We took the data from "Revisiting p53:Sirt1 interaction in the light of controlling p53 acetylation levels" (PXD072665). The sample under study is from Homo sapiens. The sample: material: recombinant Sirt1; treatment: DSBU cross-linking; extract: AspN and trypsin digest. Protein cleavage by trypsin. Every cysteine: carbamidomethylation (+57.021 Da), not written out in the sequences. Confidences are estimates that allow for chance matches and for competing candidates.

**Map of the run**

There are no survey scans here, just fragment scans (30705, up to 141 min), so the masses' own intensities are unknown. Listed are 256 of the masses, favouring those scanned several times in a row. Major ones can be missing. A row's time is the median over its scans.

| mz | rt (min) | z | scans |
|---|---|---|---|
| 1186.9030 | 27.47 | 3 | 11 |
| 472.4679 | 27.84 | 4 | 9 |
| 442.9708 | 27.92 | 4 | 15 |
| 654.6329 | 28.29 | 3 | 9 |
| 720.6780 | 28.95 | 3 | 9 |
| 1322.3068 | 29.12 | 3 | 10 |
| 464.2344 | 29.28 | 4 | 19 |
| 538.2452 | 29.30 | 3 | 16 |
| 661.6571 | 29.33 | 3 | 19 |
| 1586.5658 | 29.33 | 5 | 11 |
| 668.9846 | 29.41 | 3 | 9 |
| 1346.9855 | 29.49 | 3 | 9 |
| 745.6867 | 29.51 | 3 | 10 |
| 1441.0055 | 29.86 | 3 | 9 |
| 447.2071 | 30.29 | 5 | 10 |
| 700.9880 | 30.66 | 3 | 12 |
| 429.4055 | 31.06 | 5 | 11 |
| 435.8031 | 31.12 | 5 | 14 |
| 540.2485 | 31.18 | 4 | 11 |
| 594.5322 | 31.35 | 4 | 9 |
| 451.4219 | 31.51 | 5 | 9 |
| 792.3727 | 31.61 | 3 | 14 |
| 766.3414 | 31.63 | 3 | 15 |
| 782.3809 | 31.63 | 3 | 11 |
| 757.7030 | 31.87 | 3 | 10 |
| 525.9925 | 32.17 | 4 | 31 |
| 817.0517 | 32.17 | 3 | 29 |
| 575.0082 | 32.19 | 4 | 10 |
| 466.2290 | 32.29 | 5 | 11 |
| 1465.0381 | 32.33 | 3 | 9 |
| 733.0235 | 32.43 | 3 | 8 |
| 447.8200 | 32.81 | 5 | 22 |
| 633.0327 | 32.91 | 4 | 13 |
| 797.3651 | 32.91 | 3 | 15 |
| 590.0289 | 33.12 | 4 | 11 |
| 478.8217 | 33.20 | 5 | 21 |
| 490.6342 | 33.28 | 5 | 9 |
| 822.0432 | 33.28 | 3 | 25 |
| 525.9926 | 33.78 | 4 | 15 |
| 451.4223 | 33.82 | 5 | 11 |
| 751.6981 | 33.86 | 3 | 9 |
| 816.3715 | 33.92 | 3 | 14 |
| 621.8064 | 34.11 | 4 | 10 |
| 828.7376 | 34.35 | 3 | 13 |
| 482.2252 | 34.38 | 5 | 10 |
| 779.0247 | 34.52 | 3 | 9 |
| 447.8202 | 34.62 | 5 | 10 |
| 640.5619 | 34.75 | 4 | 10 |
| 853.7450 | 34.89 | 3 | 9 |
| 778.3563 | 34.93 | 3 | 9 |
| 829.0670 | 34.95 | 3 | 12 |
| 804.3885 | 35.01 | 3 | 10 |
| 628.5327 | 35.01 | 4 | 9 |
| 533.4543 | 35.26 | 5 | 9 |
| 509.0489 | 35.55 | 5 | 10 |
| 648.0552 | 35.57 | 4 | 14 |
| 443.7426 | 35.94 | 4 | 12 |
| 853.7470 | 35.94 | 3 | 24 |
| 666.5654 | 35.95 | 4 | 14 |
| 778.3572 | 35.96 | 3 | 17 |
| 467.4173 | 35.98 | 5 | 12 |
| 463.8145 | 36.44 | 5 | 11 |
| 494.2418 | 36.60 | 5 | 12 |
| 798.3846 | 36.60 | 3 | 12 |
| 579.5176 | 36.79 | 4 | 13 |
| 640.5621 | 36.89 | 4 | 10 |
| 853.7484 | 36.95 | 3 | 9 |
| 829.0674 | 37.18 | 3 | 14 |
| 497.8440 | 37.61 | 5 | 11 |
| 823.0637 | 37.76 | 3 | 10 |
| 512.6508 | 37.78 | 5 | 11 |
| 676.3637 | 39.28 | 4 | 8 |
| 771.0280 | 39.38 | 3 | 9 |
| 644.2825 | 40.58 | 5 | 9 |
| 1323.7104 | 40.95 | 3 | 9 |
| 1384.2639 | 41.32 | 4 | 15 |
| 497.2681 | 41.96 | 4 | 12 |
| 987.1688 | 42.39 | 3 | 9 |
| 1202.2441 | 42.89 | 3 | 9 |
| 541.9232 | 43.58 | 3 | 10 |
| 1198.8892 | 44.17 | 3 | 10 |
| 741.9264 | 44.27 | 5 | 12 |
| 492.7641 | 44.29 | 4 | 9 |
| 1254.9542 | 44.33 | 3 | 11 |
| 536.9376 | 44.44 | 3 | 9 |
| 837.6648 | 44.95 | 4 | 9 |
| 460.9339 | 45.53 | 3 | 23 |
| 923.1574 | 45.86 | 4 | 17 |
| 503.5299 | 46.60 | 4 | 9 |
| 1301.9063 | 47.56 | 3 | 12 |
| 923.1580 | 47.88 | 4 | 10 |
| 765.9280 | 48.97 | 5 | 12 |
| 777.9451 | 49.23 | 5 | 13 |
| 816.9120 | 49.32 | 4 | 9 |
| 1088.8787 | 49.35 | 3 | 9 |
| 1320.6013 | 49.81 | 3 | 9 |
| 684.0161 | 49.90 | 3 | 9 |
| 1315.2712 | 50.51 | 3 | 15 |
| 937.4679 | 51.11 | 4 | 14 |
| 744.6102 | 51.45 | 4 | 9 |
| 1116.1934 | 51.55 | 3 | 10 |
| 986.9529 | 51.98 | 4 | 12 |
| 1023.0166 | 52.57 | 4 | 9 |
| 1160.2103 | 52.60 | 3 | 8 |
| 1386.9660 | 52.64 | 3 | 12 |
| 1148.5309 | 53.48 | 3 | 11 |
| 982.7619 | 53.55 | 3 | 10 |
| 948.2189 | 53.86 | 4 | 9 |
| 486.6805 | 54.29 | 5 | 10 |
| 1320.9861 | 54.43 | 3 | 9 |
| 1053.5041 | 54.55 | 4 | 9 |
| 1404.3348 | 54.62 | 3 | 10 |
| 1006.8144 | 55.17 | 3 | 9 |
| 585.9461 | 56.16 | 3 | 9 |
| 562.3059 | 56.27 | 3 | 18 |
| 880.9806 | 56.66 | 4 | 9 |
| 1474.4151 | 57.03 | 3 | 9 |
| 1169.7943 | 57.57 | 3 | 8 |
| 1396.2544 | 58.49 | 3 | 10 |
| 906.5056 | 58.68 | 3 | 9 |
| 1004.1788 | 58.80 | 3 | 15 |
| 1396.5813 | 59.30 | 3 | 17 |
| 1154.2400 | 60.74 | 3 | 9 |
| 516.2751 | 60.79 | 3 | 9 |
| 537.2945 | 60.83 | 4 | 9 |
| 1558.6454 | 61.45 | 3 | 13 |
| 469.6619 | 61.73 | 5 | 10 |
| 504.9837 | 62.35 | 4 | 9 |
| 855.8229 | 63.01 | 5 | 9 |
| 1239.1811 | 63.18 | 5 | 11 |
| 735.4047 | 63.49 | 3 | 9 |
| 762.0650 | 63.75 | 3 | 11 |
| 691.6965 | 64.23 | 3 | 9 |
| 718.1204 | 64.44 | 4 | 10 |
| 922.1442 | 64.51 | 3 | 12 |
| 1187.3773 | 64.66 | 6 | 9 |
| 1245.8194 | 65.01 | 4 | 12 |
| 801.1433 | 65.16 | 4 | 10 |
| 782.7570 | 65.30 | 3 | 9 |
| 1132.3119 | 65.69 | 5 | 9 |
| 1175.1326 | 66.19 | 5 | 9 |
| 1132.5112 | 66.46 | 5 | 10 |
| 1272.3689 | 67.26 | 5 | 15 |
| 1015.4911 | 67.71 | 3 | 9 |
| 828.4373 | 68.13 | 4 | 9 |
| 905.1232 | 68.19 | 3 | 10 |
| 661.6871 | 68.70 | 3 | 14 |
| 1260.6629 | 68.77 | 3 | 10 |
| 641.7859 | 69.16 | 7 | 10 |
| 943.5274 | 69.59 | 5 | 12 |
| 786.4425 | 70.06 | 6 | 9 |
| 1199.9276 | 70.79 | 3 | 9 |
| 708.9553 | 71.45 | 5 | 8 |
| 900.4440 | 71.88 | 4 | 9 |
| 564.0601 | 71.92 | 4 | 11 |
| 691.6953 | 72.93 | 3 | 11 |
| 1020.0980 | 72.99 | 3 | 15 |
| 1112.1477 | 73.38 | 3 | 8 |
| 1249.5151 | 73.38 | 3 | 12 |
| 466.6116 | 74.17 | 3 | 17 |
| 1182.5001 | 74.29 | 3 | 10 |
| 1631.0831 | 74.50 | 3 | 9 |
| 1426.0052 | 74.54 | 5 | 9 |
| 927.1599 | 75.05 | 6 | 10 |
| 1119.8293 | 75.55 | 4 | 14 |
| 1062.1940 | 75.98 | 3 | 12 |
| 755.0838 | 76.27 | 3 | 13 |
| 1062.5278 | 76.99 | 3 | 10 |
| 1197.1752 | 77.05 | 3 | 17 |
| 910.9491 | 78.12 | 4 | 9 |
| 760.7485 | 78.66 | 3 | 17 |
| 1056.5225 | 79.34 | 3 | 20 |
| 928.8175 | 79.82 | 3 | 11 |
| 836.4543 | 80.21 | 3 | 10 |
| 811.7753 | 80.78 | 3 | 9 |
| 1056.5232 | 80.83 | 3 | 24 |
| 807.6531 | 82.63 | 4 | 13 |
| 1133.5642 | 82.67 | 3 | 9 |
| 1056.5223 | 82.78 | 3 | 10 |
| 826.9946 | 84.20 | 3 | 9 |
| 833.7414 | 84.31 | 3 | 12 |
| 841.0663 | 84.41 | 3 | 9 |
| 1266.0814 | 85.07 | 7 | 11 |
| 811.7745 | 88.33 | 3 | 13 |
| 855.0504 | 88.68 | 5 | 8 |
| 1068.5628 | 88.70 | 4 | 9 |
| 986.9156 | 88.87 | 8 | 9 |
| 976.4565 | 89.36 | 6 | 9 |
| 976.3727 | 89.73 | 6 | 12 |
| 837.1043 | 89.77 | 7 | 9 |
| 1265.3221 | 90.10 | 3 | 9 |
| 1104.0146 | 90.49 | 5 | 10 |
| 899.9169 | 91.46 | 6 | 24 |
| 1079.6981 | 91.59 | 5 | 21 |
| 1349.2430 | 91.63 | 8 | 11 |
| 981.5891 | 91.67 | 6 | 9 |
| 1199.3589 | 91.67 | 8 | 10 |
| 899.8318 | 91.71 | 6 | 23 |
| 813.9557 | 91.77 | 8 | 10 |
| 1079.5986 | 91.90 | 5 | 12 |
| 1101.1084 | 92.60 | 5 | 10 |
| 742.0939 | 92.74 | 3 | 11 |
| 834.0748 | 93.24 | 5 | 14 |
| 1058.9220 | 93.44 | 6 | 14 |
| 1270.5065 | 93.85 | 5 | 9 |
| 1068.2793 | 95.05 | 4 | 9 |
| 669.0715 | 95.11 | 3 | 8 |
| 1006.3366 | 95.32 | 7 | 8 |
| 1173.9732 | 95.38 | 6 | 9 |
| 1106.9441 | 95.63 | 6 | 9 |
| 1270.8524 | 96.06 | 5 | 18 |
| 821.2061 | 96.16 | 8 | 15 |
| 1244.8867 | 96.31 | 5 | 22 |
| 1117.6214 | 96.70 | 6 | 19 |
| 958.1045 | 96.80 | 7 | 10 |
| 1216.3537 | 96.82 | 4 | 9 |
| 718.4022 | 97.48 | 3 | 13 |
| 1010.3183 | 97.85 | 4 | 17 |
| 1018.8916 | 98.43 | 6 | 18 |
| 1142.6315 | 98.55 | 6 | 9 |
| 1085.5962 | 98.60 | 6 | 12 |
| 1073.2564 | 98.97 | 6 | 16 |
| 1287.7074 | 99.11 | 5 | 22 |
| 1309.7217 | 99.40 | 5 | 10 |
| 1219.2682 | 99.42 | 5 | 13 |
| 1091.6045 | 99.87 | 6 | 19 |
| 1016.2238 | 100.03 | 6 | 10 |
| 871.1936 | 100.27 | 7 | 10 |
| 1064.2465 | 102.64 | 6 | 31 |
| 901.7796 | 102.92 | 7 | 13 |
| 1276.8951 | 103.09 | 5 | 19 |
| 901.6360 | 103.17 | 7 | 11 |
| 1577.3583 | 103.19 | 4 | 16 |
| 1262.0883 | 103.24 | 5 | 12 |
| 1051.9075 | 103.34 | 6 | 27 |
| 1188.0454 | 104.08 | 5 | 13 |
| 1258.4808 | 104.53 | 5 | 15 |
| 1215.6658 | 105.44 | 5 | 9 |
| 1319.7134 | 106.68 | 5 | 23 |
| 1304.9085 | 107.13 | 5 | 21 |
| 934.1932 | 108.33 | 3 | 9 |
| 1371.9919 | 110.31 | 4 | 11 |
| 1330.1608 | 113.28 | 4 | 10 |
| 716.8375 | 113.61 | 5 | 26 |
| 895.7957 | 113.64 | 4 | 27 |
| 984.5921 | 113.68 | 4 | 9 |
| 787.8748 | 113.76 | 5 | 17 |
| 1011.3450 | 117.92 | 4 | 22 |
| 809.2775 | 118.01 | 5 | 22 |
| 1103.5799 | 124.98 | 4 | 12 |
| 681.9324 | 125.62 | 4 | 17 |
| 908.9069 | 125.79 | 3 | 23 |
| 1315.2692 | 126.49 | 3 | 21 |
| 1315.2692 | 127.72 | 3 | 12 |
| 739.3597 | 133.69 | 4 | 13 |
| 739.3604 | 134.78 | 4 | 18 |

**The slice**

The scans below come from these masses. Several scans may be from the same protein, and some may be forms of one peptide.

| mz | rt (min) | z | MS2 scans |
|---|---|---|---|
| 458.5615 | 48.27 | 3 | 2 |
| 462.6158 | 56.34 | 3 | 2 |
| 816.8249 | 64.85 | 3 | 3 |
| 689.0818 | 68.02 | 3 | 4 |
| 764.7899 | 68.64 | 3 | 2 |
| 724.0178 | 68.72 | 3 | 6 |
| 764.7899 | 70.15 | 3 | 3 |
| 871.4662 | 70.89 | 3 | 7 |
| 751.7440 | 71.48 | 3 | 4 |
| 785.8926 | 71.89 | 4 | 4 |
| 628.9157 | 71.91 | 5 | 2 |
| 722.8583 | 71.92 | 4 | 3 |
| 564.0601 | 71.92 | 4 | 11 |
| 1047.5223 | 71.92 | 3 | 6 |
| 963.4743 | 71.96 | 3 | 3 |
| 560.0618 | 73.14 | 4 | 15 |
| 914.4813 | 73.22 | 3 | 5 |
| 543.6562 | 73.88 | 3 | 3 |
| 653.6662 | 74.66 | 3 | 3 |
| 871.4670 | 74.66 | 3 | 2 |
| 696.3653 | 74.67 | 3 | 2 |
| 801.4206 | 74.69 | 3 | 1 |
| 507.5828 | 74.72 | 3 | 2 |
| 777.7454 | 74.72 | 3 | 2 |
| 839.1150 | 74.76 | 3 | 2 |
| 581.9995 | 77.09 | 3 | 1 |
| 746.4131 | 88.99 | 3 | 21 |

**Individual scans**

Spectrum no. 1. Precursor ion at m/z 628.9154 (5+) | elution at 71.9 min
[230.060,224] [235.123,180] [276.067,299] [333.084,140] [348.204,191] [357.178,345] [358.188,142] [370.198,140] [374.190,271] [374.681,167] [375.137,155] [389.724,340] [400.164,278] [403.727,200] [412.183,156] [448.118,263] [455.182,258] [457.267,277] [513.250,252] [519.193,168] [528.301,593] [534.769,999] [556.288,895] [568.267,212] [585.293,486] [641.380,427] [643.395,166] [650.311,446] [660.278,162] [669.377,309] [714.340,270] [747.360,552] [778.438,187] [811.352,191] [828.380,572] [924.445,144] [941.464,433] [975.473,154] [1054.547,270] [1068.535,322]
Suggested sequence: EPLPHLHFDVELLGDCDVIINELCHR
Match probability: 0.60
Protein: NAD-dependent protein deacetylase sirtuin-1 (SIRT1, Q96EB6), if the peptide is right
Annotated peaks:
- b9-H2O++, 534.769
- b5-H2O, 556.288
- y6, 828.380
- int PHLHFD, 747.360
- y4, 585.293
- y7, 941.464
- int INE, 357.178
- b9-H2O, 1068.535
- b6-H2O, 669.377
- int DC, 276.067
- int HFD, 400.164
- y5, 714.340
- y8, 1054.547
- y3-NH3, 455.182
- int LHFD, 513.250
- y4-NH3, 568.267
- int LPH, 348.204
- y6-NH3, 811.352
- int CDV, 375.137
- y7-NH3, 924.445
- int GDC, 333.084

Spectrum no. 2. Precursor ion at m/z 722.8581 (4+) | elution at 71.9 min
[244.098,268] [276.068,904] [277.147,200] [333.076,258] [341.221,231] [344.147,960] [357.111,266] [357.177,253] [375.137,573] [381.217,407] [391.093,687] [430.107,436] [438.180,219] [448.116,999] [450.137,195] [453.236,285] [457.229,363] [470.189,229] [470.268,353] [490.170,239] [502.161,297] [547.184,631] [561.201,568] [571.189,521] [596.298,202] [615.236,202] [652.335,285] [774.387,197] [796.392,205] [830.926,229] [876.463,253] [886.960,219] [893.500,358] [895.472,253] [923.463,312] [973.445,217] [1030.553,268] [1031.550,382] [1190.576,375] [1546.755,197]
Suggested sequence: DVELLGDCDVIINELCHRLGGEYAK
Match probability: 0.90
Protein: NAD-dependent protein deacetylase sirtuin-1 (SIRT1, Q96EB6)
Annotated peaks:
- int GDCD, 448.116
- b3, 344.147
- int DCD, 391.093
- int CDV, 375.137
- y3, 381.217
- y10, 1190.576
- b4, 457.229
- y8, 893.500
- y11++, 652.335
- y9, 1030.553
- int INE, 357.177
- y8-NH3, 876.463
- int IIN, 341.221
- y15++, 886.960
- y13, 1546.755

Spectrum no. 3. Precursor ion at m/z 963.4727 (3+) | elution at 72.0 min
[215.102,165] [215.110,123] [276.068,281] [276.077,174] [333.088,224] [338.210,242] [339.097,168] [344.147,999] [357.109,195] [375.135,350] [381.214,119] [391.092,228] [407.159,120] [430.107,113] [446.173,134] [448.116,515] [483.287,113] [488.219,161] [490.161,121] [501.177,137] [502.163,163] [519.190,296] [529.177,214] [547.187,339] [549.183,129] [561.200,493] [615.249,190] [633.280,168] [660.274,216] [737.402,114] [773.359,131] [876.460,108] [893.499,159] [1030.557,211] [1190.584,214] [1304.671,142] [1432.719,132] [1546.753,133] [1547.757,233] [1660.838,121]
The same neutral mass as scan 2, at another charge and at about the same time. The peaks in common include that scan's b3, y3, y8, y9, y10 and y13.
Suggested sequence: DVELLGDCDVIINELCHRLGGEYAK
Match probability: 0.90
Protein: NAD-dependent protein deacetylase sirtuin-1 (SIRT1, Q96EB6)
Annotated peaks:
- b3, 344.147
- int GDCD, 448.116
- int CDV, 375.135
- y13 M+1, 1547.757
- int DCD, 391.092
- int GDC, 333.088
- y10, 1190.584
- y9, 1030.557
- b2, 215.102
- int CDVI, 488.219
- y8, 893.499
- int LGDC, 446.173
- y13, 1546.753
- y12, 1432.719
- int DCDV, 490.161
- int GGEY, 407.159
- y3, 381.214
- y7, 737.402
- y8-NH3, 876.460

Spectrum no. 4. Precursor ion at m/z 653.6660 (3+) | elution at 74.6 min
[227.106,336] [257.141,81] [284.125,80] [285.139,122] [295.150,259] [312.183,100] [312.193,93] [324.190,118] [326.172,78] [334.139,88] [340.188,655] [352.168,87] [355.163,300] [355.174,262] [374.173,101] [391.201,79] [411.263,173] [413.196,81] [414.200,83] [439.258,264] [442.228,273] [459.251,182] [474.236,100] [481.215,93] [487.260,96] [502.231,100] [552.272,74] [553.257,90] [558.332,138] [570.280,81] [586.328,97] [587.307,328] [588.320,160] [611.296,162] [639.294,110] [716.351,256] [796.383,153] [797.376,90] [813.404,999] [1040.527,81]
Suggested sequence: PEIVFFGENLPEQFHR
Match probability: 0.99
Protein: NAD-dependent protein deacetylase sirtuin-1 (SIRT1, Q96EB6)
Annotated peaks:
- y6, 813.404
- b3, 340.188
- b2, 227.106
- y4, 587.307
- int PEQ, 355.163
- y3-NH3, 442.228
- b4, 439.258
- y2-NH3, 295.150
- y5, 716.351
- y3, 459.251
- a4, 411.263
- y6-NH3, 796.383
- a5, 558.332
- int FH, 285.139
- int PEQFH, 639.294
- int PEQF, 502.231
- y2, 312.183
- b5, 586.328
- a3, 312.193
- int FFGE, 481.215
- int FFG, 352.168
- int GENL, 414.200
- y4-NH3, 570.280
- y8, 1040.527
- int FH-CO, 257.141
- int QFH, 413.196

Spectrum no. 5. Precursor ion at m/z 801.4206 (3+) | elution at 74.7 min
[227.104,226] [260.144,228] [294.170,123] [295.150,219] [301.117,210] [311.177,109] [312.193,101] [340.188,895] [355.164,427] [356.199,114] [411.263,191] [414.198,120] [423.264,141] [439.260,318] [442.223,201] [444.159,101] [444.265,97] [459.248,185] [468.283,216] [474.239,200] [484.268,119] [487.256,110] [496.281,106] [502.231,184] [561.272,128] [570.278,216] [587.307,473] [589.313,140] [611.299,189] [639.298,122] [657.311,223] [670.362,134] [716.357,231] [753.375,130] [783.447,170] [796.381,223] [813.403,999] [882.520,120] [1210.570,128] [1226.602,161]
Against scan 4, the neutral mass is about 443.26 Da heavier. Shared peaks include scan 4's y3, y4, y5 and y6. Shifted by that mass: that scan's b2 to 670.362 (b6 here), b3 to 783.447 (b7 here), b4 to 882.520 (b8 here).
Suggested sequence: AIMKPEIVFFGENLPEQFHR
Match probability: 0.90
Protein: NAD-dependent protein deacetylase sirtuin-1 (SIRT1, Q96EB6)
Annotated peaks:
- y6, 813.403
- int PEI, 340.188
- y4, 587.307
- int PEQ, 355.164
- int PEIV, 439.260
- y5, 716.357
- y6-NH3, 796.381
- y2-NH3, 295.150
- int KPEI, 468.283
- y4-NH3, 570.278
- int GEN, 301.117
- y3-NH3, 442.223
- y3, 459.248
- int PEQF, 502.231
- b7, 783.447
- y10, 1226.602
- b6, 670.362
- y2-H2O, 294.170
- int GENL, 414.198
- b8, 882.520
- b4, 444.265

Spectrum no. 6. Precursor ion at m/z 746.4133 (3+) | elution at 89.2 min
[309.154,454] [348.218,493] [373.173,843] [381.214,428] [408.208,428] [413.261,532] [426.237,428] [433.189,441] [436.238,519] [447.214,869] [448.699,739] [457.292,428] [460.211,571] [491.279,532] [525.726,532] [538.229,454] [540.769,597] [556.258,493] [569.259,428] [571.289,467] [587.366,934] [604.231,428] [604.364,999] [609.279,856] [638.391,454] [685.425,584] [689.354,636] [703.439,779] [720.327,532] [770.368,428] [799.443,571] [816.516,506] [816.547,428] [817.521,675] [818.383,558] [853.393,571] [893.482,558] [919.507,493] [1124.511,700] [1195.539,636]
Suggested sequence: AMKYDKDEVDLLIVIGSSLK
Match probability: 0.90
Protein: NAD-dependent protein deacetylase sirtuin-1 (SIRT1, Q96EB6)
Annotated peaks:
- y6, 604.364
- b5, 609.279
- int KDE, 373.173
- y7, 703.439
- b10, 1195.539
- y7-H2O, 685.425
- b16-H2O++, 893.482
- y5, 491.279
- b6-NH3, 720.327
- y8, 816.516

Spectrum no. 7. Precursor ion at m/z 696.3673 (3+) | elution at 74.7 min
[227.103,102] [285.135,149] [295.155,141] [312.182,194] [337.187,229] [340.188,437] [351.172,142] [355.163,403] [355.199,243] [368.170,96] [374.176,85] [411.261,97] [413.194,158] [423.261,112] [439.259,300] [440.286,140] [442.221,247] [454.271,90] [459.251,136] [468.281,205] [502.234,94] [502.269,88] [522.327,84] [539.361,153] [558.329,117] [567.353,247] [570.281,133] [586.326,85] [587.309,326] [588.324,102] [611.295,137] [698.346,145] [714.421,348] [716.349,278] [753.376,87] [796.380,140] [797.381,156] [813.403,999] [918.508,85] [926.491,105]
Compared with scan 4, the neutral mass is about 128.10 Da heavier. Recurring here: scan 4's y2, y3, y4, y5 and y6. Shifted by that mass: scan 4's b3 to 468.281 (b4 here), b4 to 567.353 (b5 here), b5 to 714.421 (b6 here).
Suggested sequence: KPEIVFFGENLPEQFHR
Match probability: 0.99
Protein: NAD-dependent protein deacetylase sirtuin-1 (SIRT1, Q96EB6)
Annotated peaks:
- y6, 813.403
- int PEI, 340.188
- int PEQ, 355.163
- b6, 714.421
- y4, 587.309
- int PEIV, 439.259
- y5, 716.349
- y3-NH3, 442.221
- b5, 567.353
- b3, 355.199
- b3-H2O, 337.187
- b4, 468.281
- y2, 312.182
- int QFH, 413.194
- a5, 539.361
- int FH, 285.135
- y5-H2O, 698.346
- y2-NH3, 295.155
- a4, 440.286
- y6-NH3, 796.380
- y3, 459.251
- y4-NH3, 570.281
- y7, 926.491
- int PE, 227.103
- int PEQF, 502.234
- b8, 918.508
- int PEIVF, 586.326

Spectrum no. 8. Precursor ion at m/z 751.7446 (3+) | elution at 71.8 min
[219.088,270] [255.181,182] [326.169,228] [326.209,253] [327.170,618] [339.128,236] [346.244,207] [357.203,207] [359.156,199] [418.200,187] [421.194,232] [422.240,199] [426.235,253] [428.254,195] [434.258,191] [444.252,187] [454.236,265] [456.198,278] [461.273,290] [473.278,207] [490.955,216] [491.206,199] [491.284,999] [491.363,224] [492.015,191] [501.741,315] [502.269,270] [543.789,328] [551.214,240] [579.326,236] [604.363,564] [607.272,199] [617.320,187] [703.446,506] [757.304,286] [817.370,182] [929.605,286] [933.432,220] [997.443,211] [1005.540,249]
Relative to scan 6, this peptide measures about 15.99 Da heavier. Shared peaks include scan 6's y5, y6 and y7.
Suggested sequence: AM[Oxidation]KYDKDEVDLLIVIGSSLK
Match probability: 0.90
Protein: NAD-dependent protein deacetylase sirtuin-1 (SIRT1, Q96EB6)
Annotated peaks:
- y5, 491.284
- y6, 604.363
- y7, 703.446
- y9, 929.605
- b8-CH4SO, 933.432
- b8, 997.443
- y5-H2O, 473.278
- int DKD, 359.156
- y4, 434.258

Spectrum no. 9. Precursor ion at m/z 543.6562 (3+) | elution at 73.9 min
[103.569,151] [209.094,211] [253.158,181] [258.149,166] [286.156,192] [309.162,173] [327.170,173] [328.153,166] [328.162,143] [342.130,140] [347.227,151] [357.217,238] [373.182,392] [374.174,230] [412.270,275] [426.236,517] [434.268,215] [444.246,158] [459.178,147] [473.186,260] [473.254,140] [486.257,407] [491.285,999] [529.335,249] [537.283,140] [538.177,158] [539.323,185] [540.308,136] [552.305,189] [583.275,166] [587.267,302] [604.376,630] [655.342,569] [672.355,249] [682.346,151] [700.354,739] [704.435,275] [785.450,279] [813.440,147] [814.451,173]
Against scan 6, this peptide measures about 608.27 Da lighter. Recurring here: that scan's y5 and y6. Moved by the same mass: that scan's b10 to 587.267 (b5 here).
Suggested sequence: KDEVDLLIVIGSSLK
Match probability: 0.99
Protein: NAD-dependent protein deacetylase sirtuin-1 (SIRT1, Q96EB6)
Annotated peaks:
- y5, 491.285
- b6, 700.354
- y6, 604.376
- b5, 587.267
- a7, 785.450
- a6, 672.355
- int VIGS, 357.217
- y4, 434.268
- int IGS, 258.149
- y3, 347.227
- b6-H2O, 682.346
- b7, 813.440

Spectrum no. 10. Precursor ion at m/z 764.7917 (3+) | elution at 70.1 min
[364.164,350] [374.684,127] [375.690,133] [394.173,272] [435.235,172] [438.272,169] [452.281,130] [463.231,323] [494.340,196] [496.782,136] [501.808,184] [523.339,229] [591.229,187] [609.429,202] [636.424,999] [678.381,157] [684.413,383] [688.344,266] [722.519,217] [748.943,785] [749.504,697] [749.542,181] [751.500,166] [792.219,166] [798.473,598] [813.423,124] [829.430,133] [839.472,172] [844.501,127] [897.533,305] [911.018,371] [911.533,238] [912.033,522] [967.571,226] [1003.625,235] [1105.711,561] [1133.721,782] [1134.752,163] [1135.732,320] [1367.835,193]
Suggested sequence: VRPVALIPSSIPHEVPQILIN
Match probability: 0.90
Protein: NAD-dependent protein deacetylase sirtuin-1 (SIRT1, Q96EB6)
Annotated peaks:
- b6, 636.424
- b14++, 748.943
- b11, 1133.721
- b7, 749.504
- b15++, 798.473
- a11, 1105.711
- y17-H2O++, 912.033
- b13++, 684.413
- b17++, 911.018
- int PHE, 364.164
- int PHEV, 463.231
- int PHEVPQ, 688.344
- b5, 523.339
- b18++, 967.571
- int PVALI, 494.340
- b13, 1367.835
- b10-H2O++, 501.808
- int VPQI, 438.272

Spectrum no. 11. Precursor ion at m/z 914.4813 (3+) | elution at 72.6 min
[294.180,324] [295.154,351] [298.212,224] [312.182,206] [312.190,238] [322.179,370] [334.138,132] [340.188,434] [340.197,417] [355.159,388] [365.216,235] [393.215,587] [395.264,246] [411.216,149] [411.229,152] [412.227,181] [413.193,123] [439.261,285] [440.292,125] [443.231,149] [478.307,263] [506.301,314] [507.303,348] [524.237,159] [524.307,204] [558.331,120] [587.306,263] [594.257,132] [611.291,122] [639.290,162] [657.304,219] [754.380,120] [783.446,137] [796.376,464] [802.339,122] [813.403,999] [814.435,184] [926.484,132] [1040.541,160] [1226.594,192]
Relative to scan 5, the neutral mass is about 339.18 Da heavier. Shared peaks include that scan's y4, y6 and y10. Shifted by that mass: scan 5's b4 to 783.446 (b7 here).
Suggested sequence: EPLAIMKPEIVFFGENLPEQFHR
Match probability: 0.90
Protein: NAD-dependent protein deacetylase sirtuin-1 (SIRT1, Q96EB6)
Annotated peaks:
- y6, 813.403
- b4-H2O, 393.215
- y6-NH3, 796.376
- b3, 340.188
- b3-H2O, 322.179
- y2-NH3, 295.154
- b5-H2O, 506.301
- y4, 587.306
- int PLAI, 395.264
- a3, 312.190
- int LAI, 298.212
- y2, 312.182
- b5, 524.307
- y10, 1226.594
- int PEQFH, 639.290
- y8, 1040.541
- b4, 411.229
- b7, 783.446
- int FGE, 334.138
- y7, 926.484
- int QFH, 413.193

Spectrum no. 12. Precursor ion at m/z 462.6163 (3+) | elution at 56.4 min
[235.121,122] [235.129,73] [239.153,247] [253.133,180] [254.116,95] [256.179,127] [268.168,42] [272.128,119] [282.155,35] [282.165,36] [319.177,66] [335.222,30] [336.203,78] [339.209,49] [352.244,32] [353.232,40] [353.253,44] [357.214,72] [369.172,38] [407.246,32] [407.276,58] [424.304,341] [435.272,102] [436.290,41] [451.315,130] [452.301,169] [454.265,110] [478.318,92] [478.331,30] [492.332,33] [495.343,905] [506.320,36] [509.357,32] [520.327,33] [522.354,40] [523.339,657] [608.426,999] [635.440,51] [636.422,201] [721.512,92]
Suggested sequence: VRPVALIPSSIPH
Match probability: 0.99
Protein: NAD-dependent protein deacetylase sirtuin-1 (SIRT1, Q96EB6)
Annotated peaks:
- a6, 608.426
- a5, 495.343
- b5, 523.339
- a4, 424.304
- b2-NH3, 239.153
- b6, 636.422
- y2, 253.133
- b4, 452.301
- b2, 256.179
- y2-H2O, 235.121
- int PSS, 272.128
- b4-NH3, 435.272
- int PSS-H2O, 254.116
- b3-NH3, 336.203
- int PVA, 268.168
- b3, 353.232
- b3-H2O, 335.222

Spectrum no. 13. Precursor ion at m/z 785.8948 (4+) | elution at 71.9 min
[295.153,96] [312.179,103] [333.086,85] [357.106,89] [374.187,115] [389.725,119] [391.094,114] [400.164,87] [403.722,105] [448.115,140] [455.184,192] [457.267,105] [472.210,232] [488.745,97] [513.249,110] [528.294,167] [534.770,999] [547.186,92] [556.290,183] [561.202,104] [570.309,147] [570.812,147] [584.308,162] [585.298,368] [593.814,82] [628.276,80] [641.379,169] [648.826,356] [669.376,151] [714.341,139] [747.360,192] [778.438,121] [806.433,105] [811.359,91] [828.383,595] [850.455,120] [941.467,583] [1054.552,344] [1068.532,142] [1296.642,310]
Suggested sequence: EPLPHLHFDVELLGDCDVIINELCHR
Match probability: 0.90
Protein: NAD-dependent protein deacetylase sirtuin-1 (SIRT1, Q96EB6)
Annotated peaks:
- b9-H2O++, 534.770
- y6, 828.383
- y7, 941.467
- y4, 585.298
- b11-H2O++, 648.826
- y8, 1054.552
- b11-H2O, 1296.642
- y3, 472.210
- int PHLHFD, 747.360
- y3-NH3, 455.184
- b5-H2O, 556.290
- b10-H2O++, 584.308
- b6-H2O, 669.376
- b9-H2O, 1068.532
- int GDCD, 448.115
- y5, 714.341
- int DCD, 391.094
- int LHFD, 513.249
- b7-H2O++, 403.722
- b7-H2O, 806.433
- y2, 312.179
- y2-NH3, 295.153
- y6-NH3, 811.359
- int HFD, 400.164
- int GDC, 333.086

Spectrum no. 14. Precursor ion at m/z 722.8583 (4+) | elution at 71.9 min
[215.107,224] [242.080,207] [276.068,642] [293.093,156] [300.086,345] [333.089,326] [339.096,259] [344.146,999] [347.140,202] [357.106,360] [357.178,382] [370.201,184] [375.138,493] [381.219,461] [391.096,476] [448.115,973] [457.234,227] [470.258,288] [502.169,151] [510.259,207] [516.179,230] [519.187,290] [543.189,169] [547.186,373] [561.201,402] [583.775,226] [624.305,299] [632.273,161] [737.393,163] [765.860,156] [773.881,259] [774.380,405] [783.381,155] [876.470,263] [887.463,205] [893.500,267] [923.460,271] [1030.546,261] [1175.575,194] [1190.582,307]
The same precursor as scan 2 and at about the same time. Shared peaks include scan 2's b3, b4, y3, y8, y9 and y10.
Suggested sequence: DVELLGDCDVIINELCHRLGGEYAK
Match probability: 0.90
Protein: NAD-dependent protein deacetylase sirtuin-1 (SIRT1, Q96EB6)
Annotated peaks:
- b3, 344.146
- int GDCD, 448.115
- int CDV, 375.138
- int DCD, 391.096
- y3, 381.219
- y13++ M+1, 774.380
- int INE, 357.178
- int GDC, 333.089
- y10, 1190.582
- y6, 624.305
- y8, 893.500
- y8-NH3, 876.470
- y9, 1030.546
- y13++, 773.881
- b4, 457.234
- b2, 215.107
- y4, 510.259
- y7, 737.393

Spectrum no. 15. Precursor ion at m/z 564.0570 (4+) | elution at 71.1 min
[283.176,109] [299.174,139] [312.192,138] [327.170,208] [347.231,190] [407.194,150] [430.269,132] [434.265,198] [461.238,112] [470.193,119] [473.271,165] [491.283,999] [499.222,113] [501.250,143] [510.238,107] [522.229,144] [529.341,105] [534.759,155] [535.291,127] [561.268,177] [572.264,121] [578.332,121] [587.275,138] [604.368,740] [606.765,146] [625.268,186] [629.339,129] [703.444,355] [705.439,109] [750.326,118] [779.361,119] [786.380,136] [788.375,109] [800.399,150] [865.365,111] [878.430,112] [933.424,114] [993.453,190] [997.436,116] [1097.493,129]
The same neutral mass as scan 8, in a different charge state. Shared peaks include scan 8's b8, y4, y5, y6 and y7.
Suggested sequence: AM[Oxidation]KYDKDEVDLLIVIGSSLK
Match probability: 0.90
Protein: NAD-dependent protein deacetylase sirtuin-1 (SIRT1, Q96EB6)
Annotated peaks:
- y5, 491.283
- y6, 604.368
- y7, 703.444
- y4, 434.265
- y3, 347.231
- b5, 625.268
- b5-CH4SO, 561.268
- y5-H2O, 473.271
- int KYD, 407.194
- int KYDK, 535.291
- b8, 997.436
- b8++, 499.222
- b3-CH4SO, 283.176
- b4, 510.238

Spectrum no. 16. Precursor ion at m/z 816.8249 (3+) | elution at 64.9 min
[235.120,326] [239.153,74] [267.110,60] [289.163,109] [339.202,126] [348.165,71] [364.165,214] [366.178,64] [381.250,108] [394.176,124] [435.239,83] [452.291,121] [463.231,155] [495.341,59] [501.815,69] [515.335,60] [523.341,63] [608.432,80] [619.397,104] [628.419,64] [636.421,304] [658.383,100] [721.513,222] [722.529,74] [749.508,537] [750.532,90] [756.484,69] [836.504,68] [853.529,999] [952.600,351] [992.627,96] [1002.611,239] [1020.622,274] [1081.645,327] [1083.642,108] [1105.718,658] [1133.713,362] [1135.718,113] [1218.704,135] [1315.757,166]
Relative to scan 10, the neutral mass is about 156.10 Da heavier. Shared peaks include scan 10's b5, b6, b7 and b11.
Suggested sequence: VRPVALIPSSIPHEVPQILINR
Match probability: 0.99
Protein: NAD-dependent protein deacetylase sirtuin-1 (SIRT1, Q96EB6)
Annotated peaks:
- y7, 853.529
- a11, 1105.718
- b7, 749.508
- b11, 1133.713
- y8, 952.600
- y9, 1081.645
- int PH, 235.120
- b6, 636.421
- b10, 1020.622
- b10-H2O, 1002.611
- a7, 721.513
- int PHE, 364.165
- y11, 1315.757
- int PHEV, 463.231
- y10, 1218.704
- int PQI, 339.202
- int PQIL, 452.291
- y2, 289.163
- int PVAL, 381.250
- b6-NH3, 619.397
- y11++, 658.383
- a10, 992.627
- int SIPH, 435.239
- a6, 608.432
- b2-NH3, 239.153
- y6, 756.484
- b10-H2O++, 501.815
- y7-NH3, 836.504
- int HEV, 366.178
- y5, 628.419
- b5, 523.341
- int HE, 267.110
- y4, 515.335
- a5, 495.341

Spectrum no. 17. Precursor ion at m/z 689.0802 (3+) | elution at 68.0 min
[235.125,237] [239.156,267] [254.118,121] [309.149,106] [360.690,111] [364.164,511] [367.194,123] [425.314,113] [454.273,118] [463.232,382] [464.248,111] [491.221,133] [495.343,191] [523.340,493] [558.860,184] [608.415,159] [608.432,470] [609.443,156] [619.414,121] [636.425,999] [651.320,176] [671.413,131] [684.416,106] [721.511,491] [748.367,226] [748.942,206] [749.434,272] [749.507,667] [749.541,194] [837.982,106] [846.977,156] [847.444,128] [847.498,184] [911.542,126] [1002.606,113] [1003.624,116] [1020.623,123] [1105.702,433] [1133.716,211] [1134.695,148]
Relative to scan 10, the neutral mass is about 227.13 Da lighter. Shared peaks include that scan's b5, b6, b7, b11, b13++ and b14++.
Suggested sequence: VRPVALIPSSIPHEVPQIL
Match probability: 0.90
Protein: NAD-dependent protein deacetylase sirtuin-1 (SIRT1, Q96EB6)
Annotated peaks:
- b6, 636.425
- b7, 749.507
- int PHE, 364.164
- b5, 523.340
- a7, 721.511
- a6, 608.432
- int PHEV, 463.232
- b2-NH3, 239.156
- b11, 1133.716
- b14++, 748.942
- a5, 495.343
- b10, 1020.623
- b10-H2O, 1002.606
- b13++, 684.416
- b16-H2O++, 837.982

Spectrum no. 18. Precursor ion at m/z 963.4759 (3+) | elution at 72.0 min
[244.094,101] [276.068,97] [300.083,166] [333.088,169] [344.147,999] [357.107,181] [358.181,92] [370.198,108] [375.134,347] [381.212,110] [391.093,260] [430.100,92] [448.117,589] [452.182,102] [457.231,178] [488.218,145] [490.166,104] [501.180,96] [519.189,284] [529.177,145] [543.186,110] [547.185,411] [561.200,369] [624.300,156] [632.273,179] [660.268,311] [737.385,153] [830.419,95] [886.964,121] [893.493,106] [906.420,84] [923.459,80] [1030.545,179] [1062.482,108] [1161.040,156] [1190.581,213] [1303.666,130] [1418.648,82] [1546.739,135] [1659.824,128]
Same neutral mass as scan 14, in a different charge state and at about the same time. The peaks in common include that scan's b3, b4, y3, y6, y7, y8, y9 and y10.
Suggested sequence: DVELLGDCDVIINELCHRLGGEYAK
Match probability: 0.99
Protein: NAD-dependent protein deacetylase sirtuin-1 (SIRT1, Q96EB6)
Annotated peaks:
- b3, 344.147
- int GDCD, 448.117
- int CDV, 375.134
- int DCD, 391.093
- y10, 1190.581
- y9, 1030.545
- b4, 457.231
- int GDC, 333.088
- y6, 624.300
- y7, 737.385
- int CDVI, 488.218
- y13, 1546.739
- y11, 1303.666
- y14, 1659.824
- y15++, 886.964
- y3, 381.212
- y8, 893.493
- int GGE, 244.094
- y14++, 830.419

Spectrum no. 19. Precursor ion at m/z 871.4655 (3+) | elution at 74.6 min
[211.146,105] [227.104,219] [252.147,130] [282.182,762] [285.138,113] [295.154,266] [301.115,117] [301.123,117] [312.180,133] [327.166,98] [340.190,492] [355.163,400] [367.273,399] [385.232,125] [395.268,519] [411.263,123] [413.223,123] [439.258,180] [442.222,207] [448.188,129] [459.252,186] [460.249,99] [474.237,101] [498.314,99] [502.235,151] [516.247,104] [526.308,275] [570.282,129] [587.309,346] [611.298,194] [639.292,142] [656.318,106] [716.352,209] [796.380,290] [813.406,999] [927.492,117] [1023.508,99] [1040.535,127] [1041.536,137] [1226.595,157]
Compared with scan 11, this peptide measures about 129.05 Da lighter. The peaks in common include scan 11's y2, y4, y6, y8 and y10. Shifted by that mass: that scan's b3 to 211.146 (b2 here), b4 to 282.182 (b3 here), b5 to 395.268 (b4 here).
Suggested sequence: PLAIMKPEIVFFGENLPEQFHR
Match probability: 0.99
Protein: NAD-dependent protein deacetylase sirtuin-1 (SIRT1, Q96EB6)
Annotated peaks:
- y6, 813.406
- b3, 282.182
- b4, 395.268
- int PEI, 340.190
- int PEQ, 355.163
- a4, 367.273
- y4, 587.309
- y6-NH3, 796.380
- b5, 526.308
- y2-NH3, 295.154
- int PE, 227.104
- y5, 716.352
- y3-NH3, 442.222
- y3, 459.252
- int PEIV, 439.258
- y10, 1226.595
- int PEQF, 502.235
- int PEQFH, 639.292
- y8 M+1, 1041.536
- y2, 312.180
- y4-NH3, 570.282
- int FGEN, 448.188
- y8, 1040.535
- int GEN, 301.115
- int FH, 285.138
- b2, 211.146
- a5, 498.314
- y8-NH3, 1023.508

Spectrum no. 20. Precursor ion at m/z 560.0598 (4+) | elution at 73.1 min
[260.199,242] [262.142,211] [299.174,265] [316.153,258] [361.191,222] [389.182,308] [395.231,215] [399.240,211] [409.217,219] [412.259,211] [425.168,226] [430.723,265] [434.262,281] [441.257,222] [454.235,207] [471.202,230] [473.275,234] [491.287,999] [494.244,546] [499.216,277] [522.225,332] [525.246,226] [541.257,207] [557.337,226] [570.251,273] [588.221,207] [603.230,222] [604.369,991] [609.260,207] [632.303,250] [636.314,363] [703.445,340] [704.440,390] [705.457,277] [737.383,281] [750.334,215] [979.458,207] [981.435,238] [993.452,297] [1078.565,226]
Same neutral mass as scan 6, at another charge, but 16 min earlier. Shared peaks include scan 6's y5, y6 and y7.
Suggested sequence: AMKYDKDEVDLLIVIGSSLK
Match probability: 0.90
Protein: NAD-dependent protein deacetylase sirtuin-1 (SIRT1, Q96EB6)
Annotated peaks:
- y5, 491.287
- y6, 604.369
- b4, 494.244
- y7, 703.445
- int YDKD, 522.225
- y4, 434.262
- y2, 260.199
- b8, 981.435
- y5-H2O, 473.275
- b5, 609.260

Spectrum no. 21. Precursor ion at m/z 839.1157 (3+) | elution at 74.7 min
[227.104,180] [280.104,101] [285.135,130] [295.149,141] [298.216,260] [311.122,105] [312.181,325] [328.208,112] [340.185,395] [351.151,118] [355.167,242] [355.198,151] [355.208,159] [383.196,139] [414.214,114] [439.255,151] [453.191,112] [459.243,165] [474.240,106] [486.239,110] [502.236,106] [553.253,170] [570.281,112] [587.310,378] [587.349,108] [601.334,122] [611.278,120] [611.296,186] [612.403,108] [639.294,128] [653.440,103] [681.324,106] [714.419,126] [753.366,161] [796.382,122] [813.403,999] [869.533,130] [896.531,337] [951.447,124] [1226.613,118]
Relative to scan 19, the neutral mass is about 97.05 Da lighter. Recurring here: scan 19's y2, y3, y4, y6 and y10. Shifted by that mass: scan 19's b4 to 298.216 (b3 here).
Suggested sequence: LAIMKPEIVFFGENLPEQFHR
Match probability: 0.90
Protein: NAD-dependent protein deacetylase sirtuin-1 (SIRT1, Q96EB6)
Annotated peaks:
- y6, 813.403
- y4, 587.310
- b8, 896.531
- y2, 312.181
- b3, 298.216
- int PEQ, 355.167
- int PE, 227.104
- y3, 459.243
- int KPE, 355.198
- y2-NH3, 295.149
- int FH, 285.135
- int PEQFH, 639.294
- y6-NH3, 796.382
- y10, 1226.613
- y4-NH3, 570.281
- int MKPE, 486.239
- int PEQF, 502.236

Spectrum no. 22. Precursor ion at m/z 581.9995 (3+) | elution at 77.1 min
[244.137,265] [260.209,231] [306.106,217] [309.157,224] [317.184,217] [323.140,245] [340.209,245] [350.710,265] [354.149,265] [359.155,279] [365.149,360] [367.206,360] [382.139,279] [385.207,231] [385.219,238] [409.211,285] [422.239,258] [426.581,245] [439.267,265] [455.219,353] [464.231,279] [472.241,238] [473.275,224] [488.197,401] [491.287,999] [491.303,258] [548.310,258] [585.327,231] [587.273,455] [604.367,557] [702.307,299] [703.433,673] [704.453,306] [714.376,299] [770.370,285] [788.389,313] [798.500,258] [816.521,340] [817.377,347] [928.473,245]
Compared with scan 9, this peptide measures about 115.03 Da heavier. The peaks in common include scan 9's y5 and y6. Moved by the same mass: scan 9's b5 to 702.307 (b6 here), b7 to 928.473 (b8 here).
Suggested sequence: DKDEVDLLIVIGSSLK
Match probability: 0.99
Protein: NAD-dependent protein deacetylase sirtuin-1 (SIRT1, Q96EB6)
Annotated peaks:
- y5, 491.287
- y7, 703.433
- y6, 604.367
- b5, 587.273
- b4, 488.197
- y8, 816.521
- b6, 702.307
- b3, 359.155
- y8-H2O, 798.500
- b8, 928.473
- int KDEV, 472.241
- y5-H2O, 473.275

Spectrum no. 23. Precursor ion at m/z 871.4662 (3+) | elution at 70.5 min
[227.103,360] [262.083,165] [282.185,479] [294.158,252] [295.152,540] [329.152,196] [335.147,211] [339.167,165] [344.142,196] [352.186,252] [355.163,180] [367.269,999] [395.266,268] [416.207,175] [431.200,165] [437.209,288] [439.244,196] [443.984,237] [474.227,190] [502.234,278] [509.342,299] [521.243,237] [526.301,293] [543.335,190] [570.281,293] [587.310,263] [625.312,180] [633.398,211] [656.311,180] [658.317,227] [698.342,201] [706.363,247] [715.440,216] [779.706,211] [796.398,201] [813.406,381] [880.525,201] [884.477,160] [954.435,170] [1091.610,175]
Same precursor as scan 19, but 4 min earlier. Shared peaks include scan 19's b3, b4, b5, y4 and y6.
Suggested sequence: PLAIMKPEIVFFGENLPEQFHR
Match probability: 0.60
Protein: NAD-dependent protein deacetylase sirtuin-1 (SIRT1, Q96EB6), if the peptide is right
Annotated peaks:
- y2-NH3, 295.152
- b3, 282.185
- y6, 813.406
- b5, 526.301
- y4-NH3, 570.281
- int PEQF, 502.234
- b4, 395.266
- y4, 587.310
- y4++, 294.158
- y5-H2O, 698.342
- int PEQ, 355.163

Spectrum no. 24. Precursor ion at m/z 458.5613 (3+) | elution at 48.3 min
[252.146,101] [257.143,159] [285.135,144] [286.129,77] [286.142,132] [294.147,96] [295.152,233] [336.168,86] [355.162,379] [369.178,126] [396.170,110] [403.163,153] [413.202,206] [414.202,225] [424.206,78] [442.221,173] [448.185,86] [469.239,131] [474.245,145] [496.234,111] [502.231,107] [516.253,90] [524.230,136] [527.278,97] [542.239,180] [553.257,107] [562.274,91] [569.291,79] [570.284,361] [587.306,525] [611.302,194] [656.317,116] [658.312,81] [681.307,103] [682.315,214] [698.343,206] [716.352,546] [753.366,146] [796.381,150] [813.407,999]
Relative to scan 4, this peptide measures about 585.31 Da lighter. Recurring here: that scan's y4, y5 and y6.
Suggested sequence: FGENLPEQFHR
Match probability: 0.90
Protein: NAD-dependent protein deacetylase sirtuin-1 (SIRT1, Q96EB6)
Annotated peaks:
- y6, 813.407
- y5, 716.352
- y4, 587.306
- int PEQ, 355.162
- y4-NH3, 570.284
- y2-NH3, 295.152
- int GENL, 414.202
- y5-H2O, 698.343
- int EQFH, 542.239
- y3-NH3, 442.221
- int FH-CO, 257.143
- y6-NH3, 796.381
- int FH, 285.135
- int PEQF, 502.231
- b4, 448.185

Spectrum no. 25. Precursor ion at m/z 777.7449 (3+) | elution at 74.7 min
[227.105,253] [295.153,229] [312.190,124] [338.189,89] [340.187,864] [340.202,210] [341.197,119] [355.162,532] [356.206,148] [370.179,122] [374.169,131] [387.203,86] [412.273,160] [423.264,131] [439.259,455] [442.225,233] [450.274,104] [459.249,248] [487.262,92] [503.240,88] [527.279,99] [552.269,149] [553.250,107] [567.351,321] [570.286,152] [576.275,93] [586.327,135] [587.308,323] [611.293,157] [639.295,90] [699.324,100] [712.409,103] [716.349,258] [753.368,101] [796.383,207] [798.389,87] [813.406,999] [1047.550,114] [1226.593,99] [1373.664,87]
Relative to scan 5, the neutral mass is about 71.03 Da lighter. Shared peaks include that scan's y3, y4, y5, y6 and y10. Shifted by that mass: that scan's b7 to 712.409 (b6 here).
Suggested sequence: IMKPEIVFFGENLPEQFHR
Match probability: 0.90
Protein: NAD-dependent protein deacetylase sirtuin-1 (SIRT1, Q96EB6)
Annotated peaks:
- y6, 813.406
- int PEI, 340.187
- int PEQ, 355.162
- int PEIV, 439.259
- y4, 587.308
- y5, 716.349
- int PE, 227.105
- y3, 459.249
- y3-NH3, 442.225
- y2-NH3, 295.153
- y6-NH3, 796.383
- y4-NH3, 570.286
- b3-NH3, 356.206
- int PEIVF, 586.327
- b6, 712.409
- y5-NH3, 699.324
- y10, 1226.593
- int PEQFH, 639.295
- y11, 1373.664

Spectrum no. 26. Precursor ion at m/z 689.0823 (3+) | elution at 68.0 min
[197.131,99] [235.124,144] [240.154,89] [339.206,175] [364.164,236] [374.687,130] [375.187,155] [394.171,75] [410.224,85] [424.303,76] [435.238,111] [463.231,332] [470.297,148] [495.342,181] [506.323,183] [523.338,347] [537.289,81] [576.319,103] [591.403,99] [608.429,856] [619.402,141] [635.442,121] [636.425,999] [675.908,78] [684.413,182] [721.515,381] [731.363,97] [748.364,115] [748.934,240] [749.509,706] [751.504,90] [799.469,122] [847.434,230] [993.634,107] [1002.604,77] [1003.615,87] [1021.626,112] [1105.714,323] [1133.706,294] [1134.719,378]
The same precursor as scan 17 and at about the same time. Recurring here: scan 17's b5, b6, b7, b11, b13++ and b14++.
Suggested sequence: VRPVALIPSSIPHEVPQIL
Match probability: 0.90
Protein: NAD-dependent protein deacetylase sirtuin-1 (SIRT1, Q96EB6)
Annotated peaks:
- b6, 636.425
- a6, 608.429
- b7, 749.509
- a7, 721.515
- b11 M+1, 1134.719
- b5, 523.338
- int PHEV, 463.231
- a11, 1105.714
- b11, 1133.706
- b14++, 748.934
- int PHE, 364.164
- b13++, 684.413
- a5, 495.342
- int PQI, 339.206
- y4, 470.297
- b6-NH3, 619.402
- int SIPH, 435.238
- b10-H2O M+1, 1003.615
- b13-NH3++, 675.908
- b10-H2O, 1002.604

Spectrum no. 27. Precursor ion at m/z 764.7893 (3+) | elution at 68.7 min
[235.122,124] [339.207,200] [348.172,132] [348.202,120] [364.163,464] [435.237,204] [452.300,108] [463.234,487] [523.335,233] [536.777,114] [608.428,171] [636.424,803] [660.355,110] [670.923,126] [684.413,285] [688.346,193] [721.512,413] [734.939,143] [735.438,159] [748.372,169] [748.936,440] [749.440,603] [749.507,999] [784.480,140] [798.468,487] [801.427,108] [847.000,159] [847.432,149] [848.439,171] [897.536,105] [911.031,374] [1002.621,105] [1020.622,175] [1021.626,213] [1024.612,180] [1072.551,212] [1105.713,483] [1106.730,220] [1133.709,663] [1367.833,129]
Same precursor as scan 10. Recurring here: scan 10's b6, b7, b11, b13, b13++, b14++, b15++ and b17++.
Suggested sequence: VRPVALIPSSIPHEVPQILIN
Match probability: 0.99
Protein: NAD-dependent protein deacetylase sirtuin-1 (SIRT1, Q96EB6)
Annotated peaks:
- b7, 749.507
- b6, 636.424
- b11, 1133.709
- b14++ M+1, 749.440
- int PHEV, 463.234
- b15++, 798.468
- a11, 1105.713
- int PHE, 364.163
- b14++, 748.936
- a7, 721.512
- b17++, 911.031
- b13++, 684.413
- b5, 523.335
- b10 M+1, 1021.626
- int SIPH, 435.237
- int PQI, 339.207
- int PHEVPQ, 688.346
- b10, 1020.622
- a6, 608.428
- b16++, 847.000
- b13, 1367.833
- int PH, 235.122
- int IPH, 348.202
- b4, 452.300
- b10-H2O, 1002.621

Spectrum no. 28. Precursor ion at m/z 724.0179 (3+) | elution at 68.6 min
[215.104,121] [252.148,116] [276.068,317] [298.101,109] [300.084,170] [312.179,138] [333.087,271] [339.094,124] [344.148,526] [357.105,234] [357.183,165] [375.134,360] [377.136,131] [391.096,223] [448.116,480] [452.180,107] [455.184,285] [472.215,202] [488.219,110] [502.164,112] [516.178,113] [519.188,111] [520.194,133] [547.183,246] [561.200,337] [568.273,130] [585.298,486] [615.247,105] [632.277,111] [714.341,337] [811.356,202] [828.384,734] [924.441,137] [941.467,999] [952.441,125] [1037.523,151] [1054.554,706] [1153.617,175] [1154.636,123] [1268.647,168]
Relative to scan 3, the neutral mass is about 718.36 Da lighter. Shared peaks include that scan's b2 and b3. Shifted by that mass: scan 3's y10 to 472.215 (y3 here), y12 to 714.341 (y5 here), y13 to 828.384 (y6 here).
Suggested sequence: DVELLGDCDVIINELCHR
Match probability: 0.99
Protein: NAD-dependent protein deacetylase sirtuin-1 (SIRT1, Q96EB6)
Annotated peaks:
- y7, 941.467
- y6, 828.384
- y8, 1054.554
- b3, 344.148
- y4, 585.298
- int GDCD, 448.116
- int CDV, 375.134
- y5, 714.341
- int DC, 276.068
- y3-NH3, 455.184
- int GDC, 333.087
- int DCD, 391.096
- y3, 472.215
- y6-NH3, 811.356
- y9, 1153.617
- y10, 1268.647
- y8-NH3, 1037.523
- y2, 312.179
- y7-NH3, 924.441
- y4-NH3, 568.273
- b2, 215.104
- int CDVI, 488.219
- int CH, 298.101

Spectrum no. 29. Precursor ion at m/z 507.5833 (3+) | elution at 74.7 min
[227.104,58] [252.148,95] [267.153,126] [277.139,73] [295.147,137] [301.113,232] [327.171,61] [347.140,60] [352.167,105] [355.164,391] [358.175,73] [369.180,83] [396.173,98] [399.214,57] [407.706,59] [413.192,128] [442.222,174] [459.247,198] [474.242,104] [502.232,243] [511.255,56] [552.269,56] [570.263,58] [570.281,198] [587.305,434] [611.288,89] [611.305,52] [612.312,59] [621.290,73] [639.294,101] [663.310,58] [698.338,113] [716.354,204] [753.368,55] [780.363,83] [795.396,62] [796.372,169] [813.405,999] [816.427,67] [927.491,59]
Against scan 24, the neutral mass is about 147.07 Da heavier. The peaks in common include scan 24's y4, y5 and y6.
Suggested sequence: FFGENLPEQFHR
Match probability: 0.99
Protein: NAD-dependent protein deacetylase sirtuin-1 (SIRT1, Q96EB6)
Annotated peaks:
- y6, 813.405
- y4, 587.305
- int PEQ, 355.164
- int PEQF, 502.232
- int GEN, 301.113
- y5, 716.354
- y3, 459.247
- y4-NH3, 570.281
- y3-NH3, 442.222
- y6-NH3, 796.372
- b2, 295.147
- int QFH, 413.192
- a2, 267.153
- y5-H2O, 698.338
- b3, 352.167
- int PEQFH, 639.294
- b2-H2O, 277.139
- y6-H2O, 795.396
- int PE, 227.104

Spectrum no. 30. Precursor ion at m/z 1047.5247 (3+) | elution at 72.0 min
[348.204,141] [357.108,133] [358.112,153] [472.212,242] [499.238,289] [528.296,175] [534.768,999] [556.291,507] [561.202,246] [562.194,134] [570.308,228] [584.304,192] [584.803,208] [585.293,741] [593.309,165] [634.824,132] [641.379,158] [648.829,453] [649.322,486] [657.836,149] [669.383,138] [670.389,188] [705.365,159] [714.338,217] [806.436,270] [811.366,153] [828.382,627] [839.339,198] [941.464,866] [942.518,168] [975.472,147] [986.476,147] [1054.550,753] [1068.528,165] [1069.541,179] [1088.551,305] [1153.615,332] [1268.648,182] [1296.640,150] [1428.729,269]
The same neutral mass as scan 13, in a different charge state and at about the same time. Shared peaks include scan 13's y3, y4, y5, y6, y7 and y8.
Suggested sequence: EPLPHLHFDVELLGDCDVIINELCHR
Match probability: 0.90
Protein: NAD-dependent protein deacetylase sirtuin-1 (SIRT1, Q96EB6)
Annotated peaks:
- b9-H2O++, 534.768
- y7, 941.464
- y8, 1054.550
- y4, 585.293
- y6, 828.382
- b5-H2O, 556.291
- b11-H2O++, 648.829
- y9, 1153.615
- b7-H2O, 806.436
- y3, 472.212
- y5, 714.338
- b10-H2O++ M+1, 584.803
- b10-H2O++, 584.304
- y10, 1268.648
- b10++, 593.309
- b9-H2O, 1068.528
- b12-H2O++, 705.365
- b11-H2O, 1296.640
- b11++, 657.836
- int LPH, 348.204
- y10++, 634.824

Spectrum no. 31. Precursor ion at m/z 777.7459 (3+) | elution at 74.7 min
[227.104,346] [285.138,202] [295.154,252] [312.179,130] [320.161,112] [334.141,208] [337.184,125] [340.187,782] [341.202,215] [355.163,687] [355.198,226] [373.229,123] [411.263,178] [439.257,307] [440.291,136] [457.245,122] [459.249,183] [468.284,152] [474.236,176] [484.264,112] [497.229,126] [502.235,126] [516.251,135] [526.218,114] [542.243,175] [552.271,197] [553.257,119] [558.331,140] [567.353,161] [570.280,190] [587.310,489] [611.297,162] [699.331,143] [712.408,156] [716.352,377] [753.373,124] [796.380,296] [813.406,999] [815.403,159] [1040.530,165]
The same precursor as scan 25 and at about the same time. Recurring here: that scan's b6, y3, y4, y5 and y6.
Suggested sequence: IMKPEIVFFGENLPEQFHR
Match probability: 0.90
Protein: NAD-dependent protein deacetylase sirtuin-1 (SIRT1, Q96EB6)
Annotated peaks:
- y6, 813.406
- int PEI, 340.187
- int PEQ, 355.163
- y4, 587.310
- y5, 716.352
- int PEIV, 439.257
- y6-NH3, 796.380
- y2-NH3, 295.154
- int KPE, 355.198
- int FGE, 334.141
- y4-NH3, 570.280
- y3, 459.249
- y8, 1040.530
- b6, 712.408
- int KPEI, 468.284
- y5-NH3, 699.331
- y2, 312.179
- int PEQF, 502.235
- b3, 373.229

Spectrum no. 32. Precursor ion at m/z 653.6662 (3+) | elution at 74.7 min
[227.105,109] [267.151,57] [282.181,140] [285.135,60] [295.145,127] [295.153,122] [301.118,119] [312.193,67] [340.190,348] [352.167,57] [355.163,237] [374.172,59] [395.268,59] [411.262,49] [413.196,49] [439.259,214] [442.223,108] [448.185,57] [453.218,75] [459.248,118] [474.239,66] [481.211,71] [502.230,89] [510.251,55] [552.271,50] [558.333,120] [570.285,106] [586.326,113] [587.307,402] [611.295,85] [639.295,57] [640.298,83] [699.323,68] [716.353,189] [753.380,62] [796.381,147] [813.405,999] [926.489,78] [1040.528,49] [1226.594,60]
Same precursor as scan 4 and at about the same time. Recurring here: scan 4's b3, b4, b5, y3, y4, y5, y6 and y8.
Suggested sequence: PEIVFFGENLPEQFHR
Match probability: 0.99
Protein: NAD-dependent protein deacetylase sirtuin-1 (SIRT1, Q96EB6)
Annotated peaks:
- y6, 813.405
- y4, 587.307
- b3, 340.190
- int PEQ, 355.163
- b4, 439.259
- y5, 716.353
- y6-NH3, 796.381
- int FF, 295.145
- y2-NH3, 295.153
- a5, 558.333
- int GEN, 301.118
- y3, 459.248
- b5, 586.326
- b2, 227.105
- y3-NH3, 442.223
- y4-NH3, 570.285
- int PEQF, 502.230
- y7, 926.489
- int FFGE, 481.211
- y5-NH3, 699.323
- a3, 312.193
- y10, 1226.594
- int FH, 285.135
- int FF-CO, 267.151
- int FFG, 352.167
- int PEQFH, 639.295
- int FGEN, 448.185
- a4, 411.262
- int QFH, 413.196
- y8, 1040.528

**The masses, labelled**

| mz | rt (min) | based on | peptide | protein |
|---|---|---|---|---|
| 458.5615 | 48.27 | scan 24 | FGENLPEQFHR | SIRT1 |
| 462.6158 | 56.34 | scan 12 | VRPVALIPSSIPH | SIRT1 |
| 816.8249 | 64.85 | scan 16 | VRPVALIPSSIPHEVPQILINR | SIRT1 |
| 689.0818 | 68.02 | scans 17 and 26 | VRPVALIPSSIPHEVPQIL | SIRT1 |
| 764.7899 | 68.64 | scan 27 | VRPVALIPSSIPHEVPQILIN | SIRT1 |
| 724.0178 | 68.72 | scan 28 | DVELLGDCDVIINELCHR | SIRT1 |
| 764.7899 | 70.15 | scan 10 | VRPVALIPSSIPHEVPQILIN | SIRT1 |
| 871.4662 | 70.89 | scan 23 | PLAIMKPEIVFFGENLPEQFHR (uncertain) | SIRT1, if the peptide is right |
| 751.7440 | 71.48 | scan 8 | AM[Oxidation]KYDKDEVDLLIVIGSSLK | SIRT1 |
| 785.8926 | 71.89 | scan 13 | EPLPHLHFDVELLGDCDVIINELCHR | SIRT1 |
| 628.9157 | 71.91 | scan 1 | EPLPHLHFDVELLGDCDVIINELCHR (uncertain) | SIRT1, if the peptide is right |
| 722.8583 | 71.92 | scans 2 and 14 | DVELLGDCDVIINELCHRLGGEYAK | SIRT1 |
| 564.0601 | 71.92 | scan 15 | AM[Oxidation]KYDKDEVDLLIVIGSSLK | SIRT1 |
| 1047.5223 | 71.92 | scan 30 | EPLPHLHFDVELLGDCDVIINELCHR | SIRT1 |
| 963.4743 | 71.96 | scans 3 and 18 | DVELLGDCDVIINELCHRLGGEYAK | SIRT1 |
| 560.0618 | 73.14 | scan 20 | AMKYDKDEVDLLIVIGSSLK | SIRT1 |
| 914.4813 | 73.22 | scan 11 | EPLAIMKPEIVFFGENLPEQFHR | SIRT1 |
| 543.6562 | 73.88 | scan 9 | KDEVDLLIVIGSSLK | SIRT1 |
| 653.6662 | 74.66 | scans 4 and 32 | PEIVFFGENLPEQFHR | SIRT1 |
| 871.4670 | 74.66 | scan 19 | PLAIMKPEIVFFGENLPEQFHR | SIRT1 |
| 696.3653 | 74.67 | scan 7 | KPEIVFFGENLPEQFHR | SIRT1 |
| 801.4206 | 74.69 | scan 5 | AIMKPEIVFFGENLPEQFHR | SIRT1 |
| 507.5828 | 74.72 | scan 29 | FFGENLPEQFHR | SIRT1 |
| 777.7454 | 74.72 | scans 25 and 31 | IMKPEIVFFGENLPEQFHR | SIRT1 |
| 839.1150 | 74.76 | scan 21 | LAIMKPEIVFFGENLPEQFHR | SIRT1 |
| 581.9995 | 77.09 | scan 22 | DKDEVDLLIVIGSSLK | SIRT1 |
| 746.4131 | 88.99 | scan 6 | AMKYDKDEVDLLIVIGSSLK | SIRT1 |

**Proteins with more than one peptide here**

- Scans 2, 3, 4, 5, 6, 7, 8, 9, 10, 11, 12, 13, 14, 15, 16, 17, 18, 19, 20, 21, 22, 24, 25, 26, 27, 28, 29, 30, 31 and 32: 19 peptides of NAD-dependent protein deacetylase sirtuin-1 (SIRT1, Q96EB6). These scans cover residues 402-499 of its 747 residues. Scans 1 and 23 may belong here too.